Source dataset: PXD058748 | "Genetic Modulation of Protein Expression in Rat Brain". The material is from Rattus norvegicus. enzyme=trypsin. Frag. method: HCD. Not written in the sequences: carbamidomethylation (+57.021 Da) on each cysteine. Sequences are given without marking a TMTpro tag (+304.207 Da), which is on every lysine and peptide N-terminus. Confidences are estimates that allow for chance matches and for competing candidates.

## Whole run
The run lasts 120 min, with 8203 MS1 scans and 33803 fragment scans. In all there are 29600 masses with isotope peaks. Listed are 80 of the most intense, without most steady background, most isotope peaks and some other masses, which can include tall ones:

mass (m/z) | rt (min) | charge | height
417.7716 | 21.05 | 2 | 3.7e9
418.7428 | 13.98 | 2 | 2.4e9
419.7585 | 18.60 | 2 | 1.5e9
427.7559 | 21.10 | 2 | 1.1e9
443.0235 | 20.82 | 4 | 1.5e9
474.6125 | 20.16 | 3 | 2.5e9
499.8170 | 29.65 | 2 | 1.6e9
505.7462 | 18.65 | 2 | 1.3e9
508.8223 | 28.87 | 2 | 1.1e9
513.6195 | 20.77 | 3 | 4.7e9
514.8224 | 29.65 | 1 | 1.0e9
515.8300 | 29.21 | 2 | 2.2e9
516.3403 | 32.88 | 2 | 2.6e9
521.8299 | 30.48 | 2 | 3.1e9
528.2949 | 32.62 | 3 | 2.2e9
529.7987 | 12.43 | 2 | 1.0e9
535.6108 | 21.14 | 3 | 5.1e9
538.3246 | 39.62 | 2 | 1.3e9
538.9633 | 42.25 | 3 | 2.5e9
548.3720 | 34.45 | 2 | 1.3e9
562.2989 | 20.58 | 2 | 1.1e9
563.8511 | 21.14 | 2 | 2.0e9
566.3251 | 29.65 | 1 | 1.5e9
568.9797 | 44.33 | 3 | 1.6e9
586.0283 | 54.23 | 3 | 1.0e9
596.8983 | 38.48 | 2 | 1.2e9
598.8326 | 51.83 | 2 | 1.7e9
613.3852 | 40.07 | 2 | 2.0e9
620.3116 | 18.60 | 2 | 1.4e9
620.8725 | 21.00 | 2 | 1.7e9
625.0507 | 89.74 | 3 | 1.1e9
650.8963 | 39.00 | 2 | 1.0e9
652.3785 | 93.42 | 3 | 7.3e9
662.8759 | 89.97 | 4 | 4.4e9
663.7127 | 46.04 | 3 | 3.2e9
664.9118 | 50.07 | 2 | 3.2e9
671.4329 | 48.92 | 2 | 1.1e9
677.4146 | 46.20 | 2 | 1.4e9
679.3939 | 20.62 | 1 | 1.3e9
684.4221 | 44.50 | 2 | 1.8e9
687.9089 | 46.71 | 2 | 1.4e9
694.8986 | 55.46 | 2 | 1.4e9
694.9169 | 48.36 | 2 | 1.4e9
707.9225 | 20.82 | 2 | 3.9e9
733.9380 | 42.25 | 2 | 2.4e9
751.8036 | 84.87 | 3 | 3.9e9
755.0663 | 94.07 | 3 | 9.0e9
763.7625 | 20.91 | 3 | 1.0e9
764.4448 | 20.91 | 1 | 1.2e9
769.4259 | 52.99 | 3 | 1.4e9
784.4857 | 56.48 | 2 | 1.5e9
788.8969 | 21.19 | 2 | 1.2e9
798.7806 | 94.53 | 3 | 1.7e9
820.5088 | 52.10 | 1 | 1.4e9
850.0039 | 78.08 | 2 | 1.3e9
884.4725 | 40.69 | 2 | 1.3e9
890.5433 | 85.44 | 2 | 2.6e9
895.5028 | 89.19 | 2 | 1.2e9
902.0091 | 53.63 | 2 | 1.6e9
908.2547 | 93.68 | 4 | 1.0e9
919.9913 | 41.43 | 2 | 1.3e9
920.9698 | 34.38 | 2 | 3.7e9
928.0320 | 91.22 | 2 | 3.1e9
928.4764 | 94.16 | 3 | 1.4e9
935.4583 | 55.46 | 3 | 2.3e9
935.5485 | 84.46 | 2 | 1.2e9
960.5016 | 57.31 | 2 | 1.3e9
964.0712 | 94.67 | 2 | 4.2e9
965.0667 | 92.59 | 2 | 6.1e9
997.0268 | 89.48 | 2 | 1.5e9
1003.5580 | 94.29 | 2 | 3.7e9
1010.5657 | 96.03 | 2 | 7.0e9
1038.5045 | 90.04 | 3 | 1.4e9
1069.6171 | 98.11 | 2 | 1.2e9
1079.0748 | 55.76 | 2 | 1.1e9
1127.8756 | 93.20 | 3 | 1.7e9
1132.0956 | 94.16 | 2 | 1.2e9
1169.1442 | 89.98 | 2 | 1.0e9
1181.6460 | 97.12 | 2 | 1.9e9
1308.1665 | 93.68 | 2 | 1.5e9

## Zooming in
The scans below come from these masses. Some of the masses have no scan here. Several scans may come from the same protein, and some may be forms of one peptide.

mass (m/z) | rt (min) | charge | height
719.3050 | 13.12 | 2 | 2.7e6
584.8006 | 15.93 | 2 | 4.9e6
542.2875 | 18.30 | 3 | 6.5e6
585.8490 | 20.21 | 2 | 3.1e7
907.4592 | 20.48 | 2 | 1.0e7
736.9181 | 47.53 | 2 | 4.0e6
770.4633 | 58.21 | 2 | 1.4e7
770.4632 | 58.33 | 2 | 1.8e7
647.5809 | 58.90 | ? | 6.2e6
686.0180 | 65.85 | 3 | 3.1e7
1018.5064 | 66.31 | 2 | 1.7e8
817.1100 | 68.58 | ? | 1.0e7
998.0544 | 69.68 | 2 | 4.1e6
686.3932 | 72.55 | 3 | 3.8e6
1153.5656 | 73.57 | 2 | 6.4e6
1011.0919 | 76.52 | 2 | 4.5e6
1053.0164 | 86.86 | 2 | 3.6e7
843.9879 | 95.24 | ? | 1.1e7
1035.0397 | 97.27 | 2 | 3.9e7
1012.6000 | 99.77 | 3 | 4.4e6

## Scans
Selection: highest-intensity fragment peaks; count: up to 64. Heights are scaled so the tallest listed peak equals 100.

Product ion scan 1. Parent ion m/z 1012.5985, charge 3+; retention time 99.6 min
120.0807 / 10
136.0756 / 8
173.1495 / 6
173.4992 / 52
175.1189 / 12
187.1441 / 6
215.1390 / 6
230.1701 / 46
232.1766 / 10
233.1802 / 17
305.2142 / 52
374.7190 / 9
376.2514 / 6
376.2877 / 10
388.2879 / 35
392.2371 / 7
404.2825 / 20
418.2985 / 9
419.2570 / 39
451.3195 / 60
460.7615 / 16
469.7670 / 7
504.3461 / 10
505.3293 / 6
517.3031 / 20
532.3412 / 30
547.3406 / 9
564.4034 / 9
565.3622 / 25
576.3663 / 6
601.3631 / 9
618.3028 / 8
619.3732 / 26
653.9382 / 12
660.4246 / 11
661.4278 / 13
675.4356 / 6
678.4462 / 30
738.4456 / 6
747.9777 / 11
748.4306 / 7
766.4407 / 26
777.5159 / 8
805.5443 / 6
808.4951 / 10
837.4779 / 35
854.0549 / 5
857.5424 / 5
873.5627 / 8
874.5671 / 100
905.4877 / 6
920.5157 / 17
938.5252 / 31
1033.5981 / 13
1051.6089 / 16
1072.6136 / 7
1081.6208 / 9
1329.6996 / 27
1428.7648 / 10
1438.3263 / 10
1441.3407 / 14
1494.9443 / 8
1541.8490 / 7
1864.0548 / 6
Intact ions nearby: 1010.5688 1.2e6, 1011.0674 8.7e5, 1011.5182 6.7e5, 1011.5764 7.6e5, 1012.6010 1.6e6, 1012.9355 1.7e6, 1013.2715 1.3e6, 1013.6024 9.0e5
Proposed sequence: NLSFATIYDVLSTKPVLNK (0.99)
Protein: Acid ceramidase (Asah1, Q6P7S1)
Peaks accounted for: 874.5671 (y(5)); 451.3195 (y(1)); 305.2142 (tag ion); 419.2570 (b(1)); 837.4779 (b(5)); 938.5252 (b(6)); 678.4462 (y(3)); 532.3412 (b(2)); 1329.6996 (b(9)); 619.3732 (b(3)); 766.4407 (b(4)); 565.3622 (y(2)); 920.5157 (b(6)-H2O); 1051.6089 (b(7)); 1033.5981 (b(7)-H2O); 653.9382 (y(6)++); 747.9777 (y(8)++); 504.3461 (a(2)); 120.0807 (immonium F); 1428.7648 (b(10)); 1081.6208 (b(14)++); 601.3631 (b(3)-H2O); 136.0756 (immonium Y); 1494.9443 (y(8)); 777.5159 (y(4)); 1541.8490 (b(11)); 1072.6136 (b(14)-H2O++); 748.4306 (b(4)-H2O); 738.4456 (a(4)); 215.1390 (TI internal); 187.1441 (TI-CO internal); 857.5424 (y(5)-NH3); 854.0549 (y(10)++)

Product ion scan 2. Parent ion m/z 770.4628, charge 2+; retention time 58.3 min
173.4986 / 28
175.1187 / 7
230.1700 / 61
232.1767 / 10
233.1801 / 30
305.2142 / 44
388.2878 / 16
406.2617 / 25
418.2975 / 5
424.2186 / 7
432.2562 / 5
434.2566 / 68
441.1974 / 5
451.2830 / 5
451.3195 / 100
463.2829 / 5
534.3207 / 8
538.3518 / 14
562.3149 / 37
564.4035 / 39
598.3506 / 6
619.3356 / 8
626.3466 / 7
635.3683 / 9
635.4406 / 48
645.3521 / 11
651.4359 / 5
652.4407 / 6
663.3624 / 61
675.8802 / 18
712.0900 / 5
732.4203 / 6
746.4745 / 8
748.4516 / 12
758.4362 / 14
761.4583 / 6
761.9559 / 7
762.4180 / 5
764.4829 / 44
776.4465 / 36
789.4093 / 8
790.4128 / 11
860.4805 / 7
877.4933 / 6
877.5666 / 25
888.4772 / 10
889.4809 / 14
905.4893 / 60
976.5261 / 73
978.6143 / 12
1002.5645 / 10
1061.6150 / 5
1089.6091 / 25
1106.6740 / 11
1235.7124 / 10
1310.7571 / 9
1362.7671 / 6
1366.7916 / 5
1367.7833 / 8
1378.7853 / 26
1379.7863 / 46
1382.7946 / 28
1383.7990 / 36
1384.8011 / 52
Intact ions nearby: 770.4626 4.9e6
Proposed sequence: TGAELEALK (0.99)
Protein: Nesprin-2 (Syne2, A0A8I5ZNW6)
Peaks accounted for: 451.3195 (y(1)); 976.5261 (b(7)); 663.3624 (b(4)); 905.4893 (b(6)); 635.4406 (y(3)); 764.4829 (y(4)); 305.2142 (tag ion); 564.4035 (y(2)); 776.4465 (b(5)); 877.5666 (y(5)); 1089.6091 (b(8)); 406.2617 (b(1)); 758.4362 (b(5)-H2O); 748.4516 (a(5)); 645.3521 (b(4)-H2O); 635.3683 (a(4)); 746.4745 (y(4)-H2O); 534.3207 (b(3)); 761.9559 (prec-NH3++); 761.4583 (prec-H2O++); 877.4933 (a(6)); 463.2829 (b(2)); 1061.6150 (a(8))

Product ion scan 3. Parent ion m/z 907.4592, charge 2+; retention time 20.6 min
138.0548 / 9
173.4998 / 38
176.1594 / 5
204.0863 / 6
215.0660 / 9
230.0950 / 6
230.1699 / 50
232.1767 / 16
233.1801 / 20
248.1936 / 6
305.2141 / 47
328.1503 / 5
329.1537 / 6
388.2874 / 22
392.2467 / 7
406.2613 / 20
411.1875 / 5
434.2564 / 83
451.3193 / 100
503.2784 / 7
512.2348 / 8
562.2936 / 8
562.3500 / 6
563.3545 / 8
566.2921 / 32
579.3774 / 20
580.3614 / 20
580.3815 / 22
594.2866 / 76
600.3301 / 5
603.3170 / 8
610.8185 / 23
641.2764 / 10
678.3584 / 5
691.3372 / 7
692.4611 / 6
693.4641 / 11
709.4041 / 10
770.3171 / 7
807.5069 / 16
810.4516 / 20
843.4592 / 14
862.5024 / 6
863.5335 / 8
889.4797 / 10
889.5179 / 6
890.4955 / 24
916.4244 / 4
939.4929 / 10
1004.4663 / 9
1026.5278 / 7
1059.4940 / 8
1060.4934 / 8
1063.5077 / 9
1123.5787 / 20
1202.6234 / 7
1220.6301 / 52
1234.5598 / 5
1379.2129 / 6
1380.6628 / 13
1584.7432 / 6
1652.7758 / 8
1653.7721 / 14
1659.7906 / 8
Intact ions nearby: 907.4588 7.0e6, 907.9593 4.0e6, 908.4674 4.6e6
Proposed sequence: ECPPSETEEK (0.99)
Protein: Malonyl-CoA decarboxylase, mitochondrial (Mlycd, Q920F5)
Peaks accounted for: 451.3193 (y(1)); 434.2564 (b(1)); 594.2866 (b(2)); 1220.6301 (y(8)); 305.2141 (tag ion); 566.2921 (a(2)); 610.8185 (y(8)++); 1123.5787 (y(7)); 810.4516 (y(4)); 406.2613 (a(1)); 580.3614 (y(2)); 1380.6628 (y(9)); 709.4041 (y(3)); 939.4929 (y(5)); 641.2764 (PPSETE internal); 1004.4663 (b(6)); 512.2348 (PPSET internal); 562.2936 (y(7)++); 1202.6234 (y(8)-H2O); 691.3372 (b(3)); 1026.5278 (y(6)); 562.3500 (y(2)-H2O); 1234.5598 (b(8)); 411.1875 (PPSE internal)

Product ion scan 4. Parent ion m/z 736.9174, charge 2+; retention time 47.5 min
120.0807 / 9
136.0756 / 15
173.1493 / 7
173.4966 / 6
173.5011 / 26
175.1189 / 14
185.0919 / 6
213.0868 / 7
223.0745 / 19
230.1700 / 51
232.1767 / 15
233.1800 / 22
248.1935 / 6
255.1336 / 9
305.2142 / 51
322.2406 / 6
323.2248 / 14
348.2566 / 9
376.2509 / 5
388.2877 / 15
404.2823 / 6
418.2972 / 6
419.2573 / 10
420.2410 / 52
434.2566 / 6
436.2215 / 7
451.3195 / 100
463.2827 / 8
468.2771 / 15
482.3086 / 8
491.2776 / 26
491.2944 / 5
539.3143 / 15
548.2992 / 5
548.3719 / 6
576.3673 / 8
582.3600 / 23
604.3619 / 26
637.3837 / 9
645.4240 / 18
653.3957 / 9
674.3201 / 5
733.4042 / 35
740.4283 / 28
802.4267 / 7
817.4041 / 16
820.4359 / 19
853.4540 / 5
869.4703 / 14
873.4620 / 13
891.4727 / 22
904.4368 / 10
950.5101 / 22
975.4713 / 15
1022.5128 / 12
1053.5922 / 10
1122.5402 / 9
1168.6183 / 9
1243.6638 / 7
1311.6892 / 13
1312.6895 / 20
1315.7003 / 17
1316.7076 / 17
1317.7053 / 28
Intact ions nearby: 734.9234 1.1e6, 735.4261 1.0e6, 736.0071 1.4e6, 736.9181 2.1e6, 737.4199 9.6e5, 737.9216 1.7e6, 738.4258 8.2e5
Proposed sequence: DALESAMK (0.99)
Protein: Protein transport protein sec16 (Sec16a, A0A8I5ZPJ7)
Peaks accounted for: 451.3195 (y(1)); 420.2410 (b(1)); 305.2142 (tag ion); 733.4042 (b(4)); 740.4283 (y(4)); 491.2776 (b(2)); 604.3619 (b(3)); 582.3600 (y(2)); 891.4727 (b(6)); 820.4359 (b(5)); 869.4703 (y(5)); 873.4620 (b(6)-H2O); 1022.5128 (b(7)); 1053.5922 (y(7)); 653.3957 (y(3)); 463.2827 (a(2)); 576.3673 (a(3)); 802.4267 (b(5)-H2O)

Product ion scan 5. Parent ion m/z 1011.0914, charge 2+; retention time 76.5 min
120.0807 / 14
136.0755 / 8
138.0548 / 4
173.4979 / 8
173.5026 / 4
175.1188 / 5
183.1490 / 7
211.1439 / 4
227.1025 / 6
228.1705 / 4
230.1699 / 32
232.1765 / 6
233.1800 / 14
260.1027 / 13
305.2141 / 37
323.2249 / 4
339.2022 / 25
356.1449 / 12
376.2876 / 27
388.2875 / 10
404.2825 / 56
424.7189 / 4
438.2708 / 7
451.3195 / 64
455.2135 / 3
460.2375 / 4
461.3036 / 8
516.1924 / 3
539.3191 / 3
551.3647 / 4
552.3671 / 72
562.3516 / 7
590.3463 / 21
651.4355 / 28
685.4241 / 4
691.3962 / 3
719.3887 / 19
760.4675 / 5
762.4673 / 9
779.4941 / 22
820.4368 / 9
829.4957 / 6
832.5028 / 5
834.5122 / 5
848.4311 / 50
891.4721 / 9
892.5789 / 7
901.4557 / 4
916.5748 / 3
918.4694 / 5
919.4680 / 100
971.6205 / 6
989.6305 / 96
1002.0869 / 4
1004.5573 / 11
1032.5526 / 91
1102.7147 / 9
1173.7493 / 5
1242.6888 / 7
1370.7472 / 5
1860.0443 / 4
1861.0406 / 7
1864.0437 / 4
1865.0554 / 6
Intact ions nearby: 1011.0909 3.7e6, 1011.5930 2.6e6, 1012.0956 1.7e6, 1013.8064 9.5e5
Proposed sequence: VGEEEALPLQVTK (0.99)
Protein: Protein transport protein sec16 (Sec16a, A0A8I5ZPJ7)
Peaks accounted for: 919.4680 (b(6)); 989.6305 (y(6)); 1032.5526 (b(7)); 552.3671 (y(2)); 451.3195 (y(1)); 404.2825 (b(1)); 848.4311 (b(5)); 305.2141 (tag ion); 651.4355 (y(3)); 376.2876 (a(1)); 339.2022 (PLQ internal); 779.4941 (y(4)); 590.3463 (b(3)); 719.3887 (b(4)); 1004.5573 (a(7)); 1102.7147 (y(7)); 820.4368 (a(5)); 891.4721 (a(6)); 762.4673 (y(4)-NH3); 461.3036 (b(2)); 892.5789 (y(5)); 1242.6888 (b(9)); 438.2708 (PLQV internal); 183.1490 (LP-CO internal); 562.3516 (a(3)); 971.6205 (y(6)-H2O); 1370.7472 (b(10)); 1173.7493 (y(8)); 211.1439 (LP internal); 1002.0869 (prec-H2O++); 901.4557 (b(6)-H2O); 691.3962 (a(4)); 539.3191 (PLQVT internal)

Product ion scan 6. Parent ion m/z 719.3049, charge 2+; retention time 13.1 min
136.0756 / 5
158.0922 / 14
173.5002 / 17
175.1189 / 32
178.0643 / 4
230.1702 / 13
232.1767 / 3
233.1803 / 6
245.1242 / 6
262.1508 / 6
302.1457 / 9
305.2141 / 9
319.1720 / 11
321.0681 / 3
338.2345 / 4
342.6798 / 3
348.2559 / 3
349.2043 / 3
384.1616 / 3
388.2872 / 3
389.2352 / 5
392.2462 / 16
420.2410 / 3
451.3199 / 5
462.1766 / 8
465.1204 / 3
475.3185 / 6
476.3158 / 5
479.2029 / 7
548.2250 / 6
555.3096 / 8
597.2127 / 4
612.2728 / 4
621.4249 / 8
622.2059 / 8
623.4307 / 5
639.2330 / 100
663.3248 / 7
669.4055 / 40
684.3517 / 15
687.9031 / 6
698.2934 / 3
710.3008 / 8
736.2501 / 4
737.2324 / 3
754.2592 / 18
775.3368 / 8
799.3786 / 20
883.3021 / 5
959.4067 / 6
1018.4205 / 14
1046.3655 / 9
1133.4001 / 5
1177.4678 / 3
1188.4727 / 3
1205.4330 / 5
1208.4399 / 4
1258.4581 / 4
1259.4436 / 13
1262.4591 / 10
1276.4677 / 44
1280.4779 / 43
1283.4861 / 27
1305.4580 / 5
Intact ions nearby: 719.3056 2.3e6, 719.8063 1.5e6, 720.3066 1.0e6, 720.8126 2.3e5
Proposed sequence: SYEDCCGSR (0.99)
Protein: WW domain binding protein VOPP1 (Vopp1, B5DEK8)
Peaks accounted for: 639.2330 (y(5)); 175.1189 (y(1)); 799.3786 (b(4)); 754.2592 (y(6)); 392.2462 (b(1)); 684.3517 (b(3)); 158.0922 (y(1)-NH3); 319.1720 (y(3)); 302.1457 (y(3)-NH3); 1046.3655 (y(8)); 305.2141 (tag ion); 555.3096 (b(2)); 622.2059 (y(5)-NH3); 710.3008 (prec-H2O++); 462.1766 (y(4)-NH3); 479.2029 (y(4)); 959.4067 (b(5)); 262.1508 (y(2)); 245.1242 (y(2)-NH3); 883.3021 (y(7)); 136.0756 (immonium Y); 736.2501 (y(6)-H2O); 465.1204 (CCGS internal); 737.2324 (y(6)-NH3); 321.0681 (CC internal)

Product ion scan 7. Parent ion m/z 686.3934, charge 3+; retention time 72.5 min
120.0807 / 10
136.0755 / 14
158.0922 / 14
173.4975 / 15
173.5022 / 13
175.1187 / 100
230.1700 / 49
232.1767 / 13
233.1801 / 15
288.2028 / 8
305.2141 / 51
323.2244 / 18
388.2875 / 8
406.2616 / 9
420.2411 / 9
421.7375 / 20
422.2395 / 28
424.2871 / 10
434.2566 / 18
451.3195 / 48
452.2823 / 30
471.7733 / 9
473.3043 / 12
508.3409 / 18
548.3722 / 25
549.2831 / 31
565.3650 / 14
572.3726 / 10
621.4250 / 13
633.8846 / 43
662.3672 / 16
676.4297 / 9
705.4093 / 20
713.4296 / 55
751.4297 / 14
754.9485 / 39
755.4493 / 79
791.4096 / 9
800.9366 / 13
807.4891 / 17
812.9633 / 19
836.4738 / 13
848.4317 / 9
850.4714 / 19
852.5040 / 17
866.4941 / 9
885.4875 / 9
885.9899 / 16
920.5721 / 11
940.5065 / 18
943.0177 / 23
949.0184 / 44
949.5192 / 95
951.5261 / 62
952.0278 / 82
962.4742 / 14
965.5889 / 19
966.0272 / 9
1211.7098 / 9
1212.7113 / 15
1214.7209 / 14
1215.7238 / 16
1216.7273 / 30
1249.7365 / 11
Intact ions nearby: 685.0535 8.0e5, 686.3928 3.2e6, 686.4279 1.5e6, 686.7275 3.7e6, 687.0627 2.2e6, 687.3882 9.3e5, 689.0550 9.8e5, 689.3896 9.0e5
Proposed sequence: EDIEGNLLRPTGVALR (0.99)
Protein: Dysferlin (Dysf, A0A0G2K7B6)
Peaks accounted for: 175.1187 (y(1)); 713.4296 (y(7)); 305.2141 (tag ion); 633.8846 (y(12)++); 754.9485 (y(14)++); 549.2831 (b(2)); 965.5889 (y(9)-NH3); 434.2566 (b(1)); 852.5040 (y(8)-NH3); 662.3672 (b(3)); 885.9899 (b(14)++ isotope); 158.0922 (y(1)-NH3); 962.4742 (b(6)); 1249.7365 (y(12)-NH3); 791.4096 (b(4)); 885.4875 (b(14)++); 848.4317 (b(5)); 406.2616 (a(1)); 288.2028 (y(2))

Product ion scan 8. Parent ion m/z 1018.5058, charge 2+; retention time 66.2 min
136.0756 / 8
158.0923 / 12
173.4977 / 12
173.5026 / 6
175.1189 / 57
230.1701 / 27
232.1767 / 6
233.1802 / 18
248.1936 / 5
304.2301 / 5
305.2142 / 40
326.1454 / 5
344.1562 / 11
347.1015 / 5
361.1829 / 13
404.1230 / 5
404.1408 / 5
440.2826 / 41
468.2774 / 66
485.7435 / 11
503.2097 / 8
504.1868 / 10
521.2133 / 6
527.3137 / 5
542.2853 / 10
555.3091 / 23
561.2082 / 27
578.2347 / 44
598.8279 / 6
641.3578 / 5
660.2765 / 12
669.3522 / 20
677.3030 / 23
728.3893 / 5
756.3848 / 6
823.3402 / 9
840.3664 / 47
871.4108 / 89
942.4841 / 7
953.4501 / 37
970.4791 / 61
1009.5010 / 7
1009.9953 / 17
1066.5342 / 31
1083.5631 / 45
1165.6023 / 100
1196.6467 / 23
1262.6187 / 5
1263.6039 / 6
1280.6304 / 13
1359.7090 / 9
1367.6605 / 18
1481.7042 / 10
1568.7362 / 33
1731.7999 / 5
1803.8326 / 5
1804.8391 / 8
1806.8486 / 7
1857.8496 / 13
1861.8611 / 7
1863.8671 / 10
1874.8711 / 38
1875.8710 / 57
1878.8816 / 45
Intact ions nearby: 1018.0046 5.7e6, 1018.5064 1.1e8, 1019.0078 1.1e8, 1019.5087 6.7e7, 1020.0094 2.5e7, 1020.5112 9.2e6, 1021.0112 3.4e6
Proposed sequence: YSNSDVIIYVGCGER (0.99)
Protein: V-type proton ATPase catalytic subunit A (Atp6v1a, A0A1W2Q641)
Peaks accounted for: 1165.6023 (y(10)); 871.4108 (b(5)); 468.2774 (b(1)); 970.4791 (b(6)); 175.1189 (y(1)); 840.3664 (y(7)); 1083.5631 (b(7)); 578.2347 (y(5)); 440.2826 (a(1)); 305.2142 (tag ion); 953.4501 (y(8)); 1568.7362 (y(14)); 1066.5342 (y(9)); 561.2082 (y(5)-NH3); 677.3030 (y(6)); 1196.6467 (b(8)); 555.3091 (b(2)); 669.3522 (b(3)); 1367.6605 (y(12)); 1009.9953 (prec-NH3++); 361.1829 (y(3)); 1280.6304 (y(11)); 660.2765 (y(6)-NH3); 158.0923 (y(1)-NH3); 344.1562 (y(3)-NH3); 1481.7042 (y(13)); 504.1868 (y(4)-NH3); 1359.7090 (b(9)); 823.3402 (y(7)-NH3); 136.0756 (immonium Y); 1009.5010 (prec-H2O++); 942.4841 (a(6)); 521.2133 (y(4)); 1263.6039 (y(11)-NH3); 756.3848 (b(4)); 404.1408 (SNSD internal); 728.3893 (a(4)); 641.3578 (a(3)); 404.1230 (GCGE internal); 527.3137 (a(2)); 1262.6187 (y(11)-H2O); 347.1015 (CGE internal)

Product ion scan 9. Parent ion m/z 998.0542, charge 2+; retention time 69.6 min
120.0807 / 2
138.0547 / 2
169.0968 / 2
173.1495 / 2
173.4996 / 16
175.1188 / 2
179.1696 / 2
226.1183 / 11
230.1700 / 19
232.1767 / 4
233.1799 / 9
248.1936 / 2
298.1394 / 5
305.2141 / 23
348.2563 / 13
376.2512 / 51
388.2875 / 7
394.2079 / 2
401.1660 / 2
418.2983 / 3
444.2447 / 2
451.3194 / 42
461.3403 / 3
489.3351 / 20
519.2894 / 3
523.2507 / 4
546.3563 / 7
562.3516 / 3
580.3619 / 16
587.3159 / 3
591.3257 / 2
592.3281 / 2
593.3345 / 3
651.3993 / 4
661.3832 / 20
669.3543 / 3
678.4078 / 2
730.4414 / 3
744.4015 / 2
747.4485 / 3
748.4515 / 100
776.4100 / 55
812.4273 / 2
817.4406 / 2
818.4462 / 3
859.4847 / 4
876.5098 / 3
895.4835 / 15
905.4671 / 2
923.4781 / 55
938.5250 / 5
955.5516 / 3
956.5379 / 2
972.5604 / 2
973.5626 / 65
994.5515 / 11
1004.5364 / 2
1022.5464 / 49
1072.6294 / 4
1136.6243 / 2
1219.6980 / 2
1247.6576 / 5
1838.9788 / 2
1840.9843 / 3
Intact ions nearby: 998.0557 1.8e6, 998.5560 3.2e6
Proposed sequence: ALGDDFVPQPAEK (0.99)
Protein: Valine--tRNA ligase, mitochondrial (Vars2, Q6MG21)
Peaks accounted for: 748.4515 (y(4)); 973.5626 (y(6)); 776.4100 (b(5)); 923.4781 (b(6)); 376.2512 (b(1)); 1022.5464 (b(7)); 451.3194 (y(1)); 305.2141 (tag ion); 489.3351 (b(2)); 661.3832 (b(4)); 580.3619 (y(2)); 895.4835 (a(6)); 348.2563 (a(1)); 226.1183 (PQ internal); 994.5515 (a(7)); 546.3563 (b(3)); 298.1394 (PAE internal); 1247.6576 (b(9)); 859.4847 (y(5)-NH3); 651.3993 (y(3)); 1072.6294 (y(7)); 523.2507 (PQPAE internal); 562.3516 (y(2)-H2O); 730.4414 (y(4)-H2O); 955.5516 (y(6)-H2O); 461.3403 (a(2)); 876.5098 (y(5)); 905.4671 (b(6)-H2O); 1219.6980 (y(8)); 169.0968 (PA internal); 120.0807 (immonium F); 956.5379 (y(6)-NH3); 1004.5364 (b(7)-H2O); 394.2079 (PQPA internal); 401.1660 (LGDD internal)

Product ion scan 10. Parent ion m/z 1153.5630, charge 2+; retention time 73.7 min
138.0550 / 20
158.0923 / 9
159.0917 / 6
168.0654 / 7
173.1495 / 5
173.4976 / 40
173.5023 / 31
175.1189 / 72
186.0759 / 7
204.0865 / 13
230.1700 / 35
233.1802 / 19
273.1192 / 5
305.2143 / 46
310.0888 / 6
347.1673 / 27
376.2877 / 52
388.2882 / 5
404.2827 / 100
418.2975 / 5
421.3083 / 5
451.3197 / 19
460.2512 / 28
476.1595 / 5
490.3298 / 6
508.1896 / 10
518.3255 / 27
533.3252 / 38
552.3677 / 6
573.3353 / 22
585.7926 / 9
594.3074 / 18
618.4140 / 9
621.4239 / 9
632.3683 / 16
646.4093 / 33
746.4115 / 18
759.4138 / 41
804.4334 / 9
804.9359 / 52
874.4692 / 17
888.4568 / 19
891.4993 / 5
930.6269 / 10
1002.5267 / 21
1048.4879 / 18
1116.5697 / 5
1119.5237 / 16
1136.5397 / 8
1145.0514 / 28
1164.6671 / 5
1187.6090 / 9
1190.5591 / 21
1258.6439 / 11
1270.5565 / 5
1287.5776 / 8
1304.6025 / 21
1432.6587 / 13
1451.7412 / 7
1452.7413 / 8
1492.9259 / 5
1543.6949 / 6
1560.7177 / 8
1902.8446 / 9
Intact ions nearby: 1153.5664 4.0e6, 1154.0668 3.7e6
Proposed sequence: VNNNQQNAACEWLLGDR (0.99)
Protein: Ubiquitin-associated domain-containing protein 1 (Ubac1, Q5XIR9)
Peaks accounted for: 404.2827 (b(1)); 175.1189 (y(1)); 376.2877 (a(1)); 305.2143 (tag ion); 759.4138 (y(6)); 460.2512 (y(4)); 1145.0514 (prec-NH3++); 347.1673 (y(3)); 518.3255 (b(2)); 573.3353 (y(5)); 1190.5591 (y(10)); 1304.6025 (y(11)); 1002.5267 (b(6)); 888.4568 (y(7)); 746.4115 (b(4)); 1048.4879 (y(8)); 874.4692 (b(5)); 632.3683 (b(3)); 1119.5237 (y(9)); 1432.6587 (y(12)); 1258.6439 (b(9)); 1902.8446 (y(16)); 158.0923 (y(1)-NH3); 1187.6090 (b(8)); 1560.7177 (y(13)); 1287.5776 (y(11)-NH3); 159.0917 (immonium W); 1543.6949 (y(13)-NH3); 490.3298 (a(2)); 273.1192 (y(2)-NH3); 1116.5697 (b(7)); 476.1595 (CEW internal)

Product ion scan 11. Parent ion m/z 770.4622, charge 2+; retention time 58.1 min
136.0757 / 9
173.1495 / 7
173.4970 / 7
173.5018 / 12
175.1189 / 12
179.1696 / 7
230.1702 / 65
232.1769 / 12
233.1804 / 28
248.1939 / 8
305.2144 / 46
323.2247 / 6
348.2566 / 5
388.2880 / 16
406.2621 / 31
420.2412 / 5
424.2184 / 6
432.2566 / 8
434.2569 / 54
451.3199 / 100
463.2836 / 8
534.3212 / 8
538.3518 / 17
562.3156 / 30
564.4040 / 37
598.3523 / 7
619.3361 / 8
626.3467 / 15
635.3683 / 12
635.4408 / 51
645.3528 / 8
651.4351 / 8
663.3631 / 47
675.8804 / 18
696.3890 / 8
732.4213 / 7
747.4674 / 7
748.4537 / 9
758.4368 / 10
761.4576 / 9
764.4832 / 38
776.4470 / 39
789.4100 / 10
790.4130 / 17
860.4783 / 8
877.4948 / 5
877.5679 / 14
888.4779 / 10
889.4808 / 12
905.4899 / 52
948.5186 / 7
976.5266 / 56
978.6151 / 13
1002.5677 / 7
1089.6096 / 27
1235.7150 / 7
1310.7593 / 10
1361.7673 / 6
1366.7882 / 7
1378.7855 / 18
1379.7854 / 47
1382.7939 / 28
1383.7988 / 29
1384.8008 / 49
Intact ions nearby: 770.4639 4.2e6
Same precursor as scan 2 and at about the same time. Recurring here: scan 2's b(6), b(7), b(8), y(1), y(2), y(3), y(4) and y(5).
Proposed sequence: TGAELEALK (0.99)
Protein: Nesprin-2 (Syne2, A0A8I5ZNW6)
Peaks accounted for: 451.3199 (y(1)); 976.5266 (b(7)); 905.4899 (b(6)); 635.4408 (y(3)); 663.3631 (b(4)); 305.2144 (tag ion); 776.4470 (b(5)); 764.4832 (y(4)); 564.4040 (y(2)); 406.2621 (b(1)); 1089.6096 (b(8)); 877.5679 (y(5)); 635.3683 (a(4)); 758.4368 (b(5)-H2O); 748.4537 (a(5)); 761.4576 (prec-H2O++); 534.3212 (b(3)); 463.2836 (b(2)); 645.3528 (b(4)-H2O); 877.4948 (a(6))

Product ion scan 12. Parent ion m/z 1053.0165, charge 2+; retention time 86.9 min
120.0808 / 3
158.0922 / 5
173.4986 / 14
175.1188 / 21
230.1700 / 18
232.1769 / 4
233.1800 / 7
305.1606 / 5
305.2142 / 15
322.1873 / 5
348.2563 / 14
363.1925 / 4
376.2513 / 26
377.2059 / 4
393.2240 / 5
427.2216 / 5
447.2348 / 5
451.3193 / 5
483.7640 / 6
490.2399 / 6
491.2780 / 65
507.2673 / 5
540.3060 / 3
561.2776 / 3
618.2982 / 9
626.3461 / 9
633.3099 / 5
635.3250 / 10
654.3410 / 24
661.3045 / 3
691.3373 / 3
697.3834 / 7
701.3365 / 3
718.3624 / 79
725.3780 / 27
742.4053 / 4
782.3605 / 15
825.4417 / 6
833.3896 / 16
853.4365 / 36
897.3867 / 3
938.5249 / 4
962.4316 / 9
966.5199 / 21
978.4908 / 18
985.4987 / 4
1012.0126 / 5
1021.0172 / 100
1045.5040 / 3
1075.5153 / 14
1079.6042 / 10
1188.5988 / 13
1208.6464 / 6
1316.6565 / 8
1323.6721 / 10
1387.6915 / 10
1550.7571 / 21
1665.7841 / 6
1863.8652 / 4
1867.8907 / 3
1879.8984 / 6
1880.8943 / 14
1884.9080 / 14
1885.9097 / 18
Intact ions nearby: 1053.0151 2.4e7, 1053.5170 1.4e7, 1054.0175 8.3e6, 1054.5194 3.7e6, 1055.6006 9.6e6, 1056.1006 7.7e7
Proposed sequence: ADYAQLLEDM(+15.99)QNAFR (0.99)
Protein: V-type proton ATPase catalytic subunit A (Atp6v1a, A0A1W2Q641)
Peaks accounted for: 1021.0172 (prec-CH4SO++); 718.3624 (y(6)-CH4SO); 491.2780 (b(2)); 853.4365 (b(5)); 725.3780 (b(4)); 376.2513 (b(1)); 654.3410 (b(3)); 175.1188 (y(1)); 1550.7571 (y(13)-CH4SO); 966.5199 (b(6)); 833.3896 (y(7)-CH4SO); 305.2142 (tag ion); 782.3605 (y(6)); 348.2563 (a(1)); 1075.5153 (y(9)-CH4SO); 1188.5988 (y(10)-CH4SO); 1079.6042 (b(7)); 1323.6721 (b(9)); 1387.6915 (y(12)-CH4SO); 635.3250 (y(5)); 626.3461 (a(3)); 962.4316 (y(8)-CH4SO); 618.2982 (y(5)-NH3); 1316.6565 (y(11)-CH4SO); 697.3834 (a(4)); 1208.6464 (b(8)); 490.2399 (y(4)-NH3); 1665.7841 (y(14)-CH4SO); 825.4417 (a(5)); 507.2673 (y(4)); 393.2240 (y(3)); 158.0922 (y(1)-NH3); 305.1606 (y(2)-NH3); 322.1873 (y(2)); 938.5249 (a(6)); 120.0808 (immonium F); 897.3867 (y(7))

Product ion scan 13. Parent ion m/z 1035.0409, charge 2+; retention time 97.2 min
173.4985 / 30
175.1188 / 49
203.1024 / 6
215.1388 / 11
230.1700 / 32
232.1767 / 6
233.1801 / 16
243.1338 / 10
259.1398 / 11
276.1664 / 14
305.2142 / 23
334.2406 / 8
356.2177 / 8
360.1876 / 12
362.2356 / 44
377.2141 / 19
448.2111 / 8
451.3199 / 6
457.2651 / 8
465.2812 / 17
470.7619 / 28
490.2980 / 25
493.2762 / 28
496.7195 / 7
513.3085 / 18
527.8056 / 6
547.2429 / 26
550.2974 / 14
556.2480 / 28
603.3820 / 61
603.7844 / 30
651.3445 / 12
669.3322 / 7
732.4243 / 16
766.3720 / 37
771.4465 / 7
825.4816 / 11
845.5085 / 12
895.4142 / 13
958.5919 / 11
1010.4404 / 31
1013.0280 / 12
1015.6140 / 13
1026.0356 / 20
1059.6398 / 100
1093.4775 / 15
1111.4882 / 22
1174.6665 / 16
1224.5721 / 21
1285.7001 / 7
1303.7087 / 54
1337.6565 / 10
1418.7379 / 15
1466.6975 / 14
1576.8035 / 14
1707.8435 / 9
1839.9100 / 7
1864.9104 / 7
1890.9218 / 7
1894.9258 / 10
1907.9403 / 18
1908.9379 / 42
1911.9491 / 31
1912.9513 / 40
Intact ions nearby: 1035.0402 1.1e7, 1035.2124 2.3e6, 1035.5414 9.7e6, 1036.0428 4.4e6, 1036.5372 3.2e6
Proposed sequence: GMGTDEDTLIEILTTR (0.99)
Protein: Annexin A3 (Anxa3, P14669)
Peaks accounted for: 1059.6398 (y(9)); 603.3820 (y(5)); 1303.7087 (y(11)); 175.1188 (y(1)); 362.2356 (b(1)); 766.3720 (b(5)); 1010.4404 (b(7)); 493.2762 (b(2)); 490.2980 (y(4)); 305.2142 (tag ion); 1111.4882 (b(8)); 1224.5721 (b(9)); 1026.0356 (prec-H2O++); 377.2141 (y(3)); 465.2812 (a(2)); 1174.6665 (y(10)); 732.4243 (y(6)); 1093.4775 (b(8)-H2O); 1418.7379 (y(12)); 1576.8035 (y(14)); 276.1664 (y(2)); 550.2974 (b(3)); 1466.6975 (b(11)); 895.4142 (b(6)); 845.5085 (y(7)); 651.3445 (b(4)); 360.1876 (y(3)-NH3); 958.5919 (y(8)); 215.1388 (TL internal); 259.1398 (y(2)-NH3); 243.1338 (IE internal); 1337.6565 (b(10)); 1707.8435 (y(15)); 334.2406 (a(1)); 356.2177 (LIE internal); 457.2651 (TLIE internal); 1285.7001 (y(11)-H2O); 203.1024 (TT internal)

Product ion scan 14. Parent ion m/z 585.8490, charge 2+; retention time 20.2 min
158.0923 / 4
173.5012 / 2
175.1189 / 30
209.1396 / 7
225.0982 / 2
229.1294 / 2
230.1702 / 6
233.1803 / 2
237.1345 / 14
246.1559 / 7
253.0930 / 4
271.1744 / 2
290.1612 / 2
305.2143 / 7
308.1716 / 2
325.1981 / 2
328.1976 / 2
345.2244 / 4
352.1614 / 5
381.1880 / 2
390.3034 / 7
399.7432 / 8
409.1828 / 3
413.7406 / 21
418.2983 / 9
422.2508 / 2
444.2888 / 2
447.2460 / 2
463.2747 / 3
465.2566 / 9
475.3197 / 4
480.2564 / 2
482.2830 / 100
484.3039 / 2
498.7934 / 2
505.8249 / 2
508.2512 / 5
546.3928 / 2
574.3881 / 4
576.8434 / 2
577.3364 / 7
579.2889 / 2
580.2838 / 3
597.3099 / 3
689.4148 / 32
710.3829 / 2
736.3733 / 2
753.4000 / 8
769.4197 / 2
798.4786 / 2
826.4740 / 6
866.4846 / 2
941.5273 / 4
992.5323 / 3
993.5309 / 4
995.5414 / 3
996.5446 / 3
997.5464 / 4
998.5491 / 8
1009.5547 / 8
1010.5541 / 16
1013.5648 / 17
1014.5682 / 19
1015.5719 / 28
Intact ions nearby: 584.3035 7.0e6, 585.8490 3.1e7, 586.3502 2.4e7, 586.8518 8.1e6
Proposed sequence: IGVDHVAR (0.99)
Protein: COP9 signalosome complex subunit 6 (Cops6, A0ABK0LM17)
Peaks accounted for: 482.2830 (y(4)); 689.4148 (b(4)); 175.1189 (y(1)); 413.7406 (b(5)++); 237.1345 (HV internal); 418.2983 (b(1)); 465.2566 (y(4)-NH3); 753.4000 (y(7)); 209.1396 (HV-CO internal); 305.2143 (tag ion); 390.3034 (a(1)); 246.1559 (y(2)); 577.3364 (prec-NH3++); 826.4740 (b(5)); 352.1614 (VDH internal); 475.3197 (b(2)); 253.0930 (DH internal); 574.3881 (b(3)); 345.2244 (y(3)); 158.0923 (y(1)-NH3); 580.2838 (y(5)-NH3); 409.1828 (GVDH internal); 463.2747 (b(6)++); 597.3099 (y(5)); 225.0982 (DH-CO internal); 229.1294 (y(2)-NH3); 576.8434 (prec-H2O++); 328.1976 (y(3)-NH3); 736.3733 (y(7)-NH3); 798.4786 (a(5)); 498.7934 (b(7)++); 308.1716 (HVA internal); 546.3928 (a(3))

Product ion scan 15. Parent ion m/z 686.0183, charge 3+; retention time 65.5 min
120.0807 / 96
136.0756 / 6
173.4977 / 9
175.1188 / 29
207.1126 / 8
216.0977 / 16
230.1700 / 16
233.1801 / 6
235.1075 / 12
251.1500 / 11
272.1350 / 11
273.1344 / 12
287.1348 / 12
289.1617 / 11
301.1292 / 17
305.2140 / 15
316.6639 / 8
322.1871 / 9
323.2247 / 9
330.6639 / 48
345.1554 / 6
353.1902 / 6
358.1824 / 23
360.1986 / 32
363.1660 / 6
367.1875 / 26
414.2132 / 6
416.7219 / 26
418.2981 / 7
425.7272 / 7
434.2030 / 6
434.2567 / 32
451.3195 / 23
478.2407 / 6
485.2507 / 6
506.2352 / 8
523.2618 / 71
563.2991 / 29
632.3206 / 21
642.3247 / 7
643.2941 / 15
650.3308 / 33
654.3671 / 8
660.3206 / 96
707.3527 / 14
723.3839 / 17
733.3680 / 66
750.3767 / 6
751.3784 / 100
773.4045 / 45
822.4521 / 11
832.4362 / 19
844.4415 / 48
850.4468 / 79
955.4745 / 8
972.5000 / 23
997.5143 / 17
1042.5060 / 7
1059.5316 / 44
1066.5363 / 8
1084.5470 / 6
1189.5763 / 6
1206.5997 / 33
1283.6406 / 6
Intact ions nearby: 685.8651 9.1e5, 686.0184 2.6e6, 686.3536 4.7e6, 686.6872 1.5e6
Proposed sequence: EESTVFSQAIHYANR (0.99)
Protein: SET binding factor 1 (Sbf1, M0RAP5)
Peaks accounted for: 751.3784 (b(4)); 120.0807 (immonium F); 660.3206 (y(5)); 850.4468 (b(5)); 523.2618 (y(4)); 733.3680 (b(4)-H2O); 330.6639 (y(5)++); 844.4415 (y(7)); 773.4045 (y(6)); 1059.5316 (y(9)); 1206.5997 (y(10)); 650.3308 (b(3)); 434.2567 (b(1)); 360.1986 (y(3)); 175.1188 (y(1)); 563.2991 (b(2)); 972.5000 (y(8)); 632.3206 (b(3)-H2O); 832.4362 (b(5)-H2O); 723.3839 (a(4)); 301.1292 (HY internal); 997.5143 (b(6)); 216.0977 (SQ internal); 305.2140 (tag ion); 643.2941 (y(5)-NH3); 287.1348 (SQA internal); 235.1075 (FS internal); 273.1344 (HY-CO internal); 251.1500 (IH internal); 822.4521 (a(5)); 272.1350 (y(2)-NH3); 289.1617 (y(2)); 322.1871 (AIH internal); 955.4745 (y(8)-NH3); 1066.5363 (b(7)-H2O); 207.1126 (FS-CO internal); 506.2352 (y(4)-NH3); 1042.5060 (y(9)-NH3); 485.2507 (AIHY internal); 1084.5470 (b(7)); 478.2407 (y(8)-NH3++); 136.0756 (immonium Y); 434.2030 (FSQA internal); 1283.6406 (b(9)); 345.1554 (FSQ-H2O internal); 1189.5763 (y(10)-NH3); 363.1660 (FSQ internal); 414.2132 (y(7)-NH3++)

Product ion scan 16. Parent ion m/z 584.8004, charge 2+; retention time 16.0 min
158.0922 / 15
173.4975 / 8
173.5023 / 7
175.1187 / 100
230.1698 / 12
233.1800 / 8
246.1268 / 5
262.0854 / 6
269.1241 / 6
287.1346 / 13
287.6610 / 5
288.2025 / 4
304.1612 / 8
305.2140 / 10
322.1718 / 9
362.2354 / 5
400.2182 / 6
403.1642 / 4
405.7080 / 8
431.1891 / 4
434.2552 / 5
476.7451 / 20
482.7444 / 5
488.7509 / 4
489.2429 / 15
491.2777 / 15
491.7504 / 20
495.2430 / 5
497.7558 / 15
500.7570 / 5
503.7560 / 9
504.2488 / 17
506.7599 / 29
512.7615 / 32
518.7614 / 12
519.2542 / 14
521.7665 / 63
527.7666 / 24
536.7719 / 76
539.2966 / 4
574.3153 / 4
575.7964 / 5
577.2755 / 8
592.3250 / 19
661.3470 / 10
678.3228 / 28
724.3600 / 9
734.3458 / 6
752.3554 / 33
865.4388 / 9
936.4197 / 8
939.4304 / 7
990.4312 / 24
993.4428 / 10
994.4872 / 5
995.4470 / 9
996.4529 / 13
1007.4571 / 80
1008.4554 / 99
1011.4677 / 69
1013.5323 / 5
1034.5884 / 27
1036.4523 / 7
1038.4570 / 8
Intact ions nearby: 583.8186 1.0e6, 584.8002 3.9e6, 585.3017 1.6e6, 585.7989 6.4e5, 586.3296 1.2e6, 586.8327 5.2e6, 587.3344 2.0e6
Proposed sequence: GETCLER (0.99)
Protein: Peptide-N(4)-(N-acetyl-beta-glucosaminyl)asparagine amidase (Ngly1, Q5XI55)
Peaks accounted for: 175.1187 (y(1)); 752.3554 (b(4)); 678.3228 (y(5)); 592.3250 (b(3)); 158.0922 (y(1)-NH3); 491.2777 (b(2)); 287.1346 (y(2)-NH3); 305.2140 (tag ion); 724.3600 (a(4)); 865.4388 (b(5)); 304.1612 (y(2)); 577.2755 (y(4)); 400.2182 (y(3)-NH3); 734.3458 (b(4)-H2O); 362.2354 (b(1)); 994.4872 (b(6)); 575.7964 (prec-H2O++); 574.3153 (b(3)-H2O); 403.1642 (CLE internal)

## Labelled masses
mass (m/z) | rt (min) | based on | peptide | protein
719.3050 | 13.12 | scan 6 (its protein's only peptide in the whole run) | SYEDCCGSR | Vopp1 (rests on one peptide)
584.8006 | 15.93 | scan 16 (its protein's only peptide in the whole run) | GETCLER | Ngly1 (rests on one peptide)
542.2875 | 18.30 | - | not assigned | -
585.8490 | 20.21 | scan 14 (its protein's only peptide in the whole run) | IGVDHVAR | Cops6 (rests on one peptide)
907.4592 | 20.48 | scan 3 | ECPPSETEEK | Mlycd
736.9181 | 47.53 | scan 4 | DALESAMK | Sec16a
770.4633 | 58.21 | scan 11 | TGAELEALK | Syne2
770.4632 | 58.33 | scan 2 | TGAELEALK | Syne2
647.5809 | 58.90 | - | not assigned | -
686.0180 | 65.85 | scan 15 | EESTVFSQAIHYANR | Sbf1
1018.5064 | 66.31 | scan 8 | YSNSDVIIYVGCGER | Atp6v1a
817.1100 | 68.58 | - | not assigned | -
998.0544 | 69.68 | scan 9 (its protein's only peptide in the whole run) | ALGDDFVPQPAEK | Vars2 (rests on one peptide)
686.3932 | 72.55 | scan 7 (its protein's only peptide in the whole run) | EDIEGNLLRPTGVALR | Dysf (rests on one peptide)
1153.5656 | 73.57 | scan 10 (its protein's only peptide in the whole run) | VNNNQQNAACEWLLGDR | Ubac1 (rests on one peptide)
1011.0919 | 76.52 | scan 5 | VGEEEALPLQVTK | Sec16a
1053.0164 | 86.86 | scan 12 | ADYAQLLEDM(+15.99)QNAFR | Atp6v1a
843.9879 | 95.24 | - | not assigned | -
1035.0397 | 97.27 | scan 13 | GMGTDEDTLIEILTTR | Anxa3
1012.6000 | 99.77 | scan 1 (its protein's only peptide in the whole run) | NLSFATIYDVLSTKPVLNK | Asah1 (rests on one peptide)

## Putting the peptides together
- Scans 4 and 5: 2 peptides of Protein transport protein sec16 (Sec16a, A0A8I5ZPJ7). These scans cover residues 811-823 and 1405-1412 of its 2116 residues.
- Scans 8 and 12: 2 peptides of V-type proton ATPase catalytic subunit A (Atp6v1a, A0A1W2Q641). These scans cover residues 312-326 and 645-659 of its 663 residues.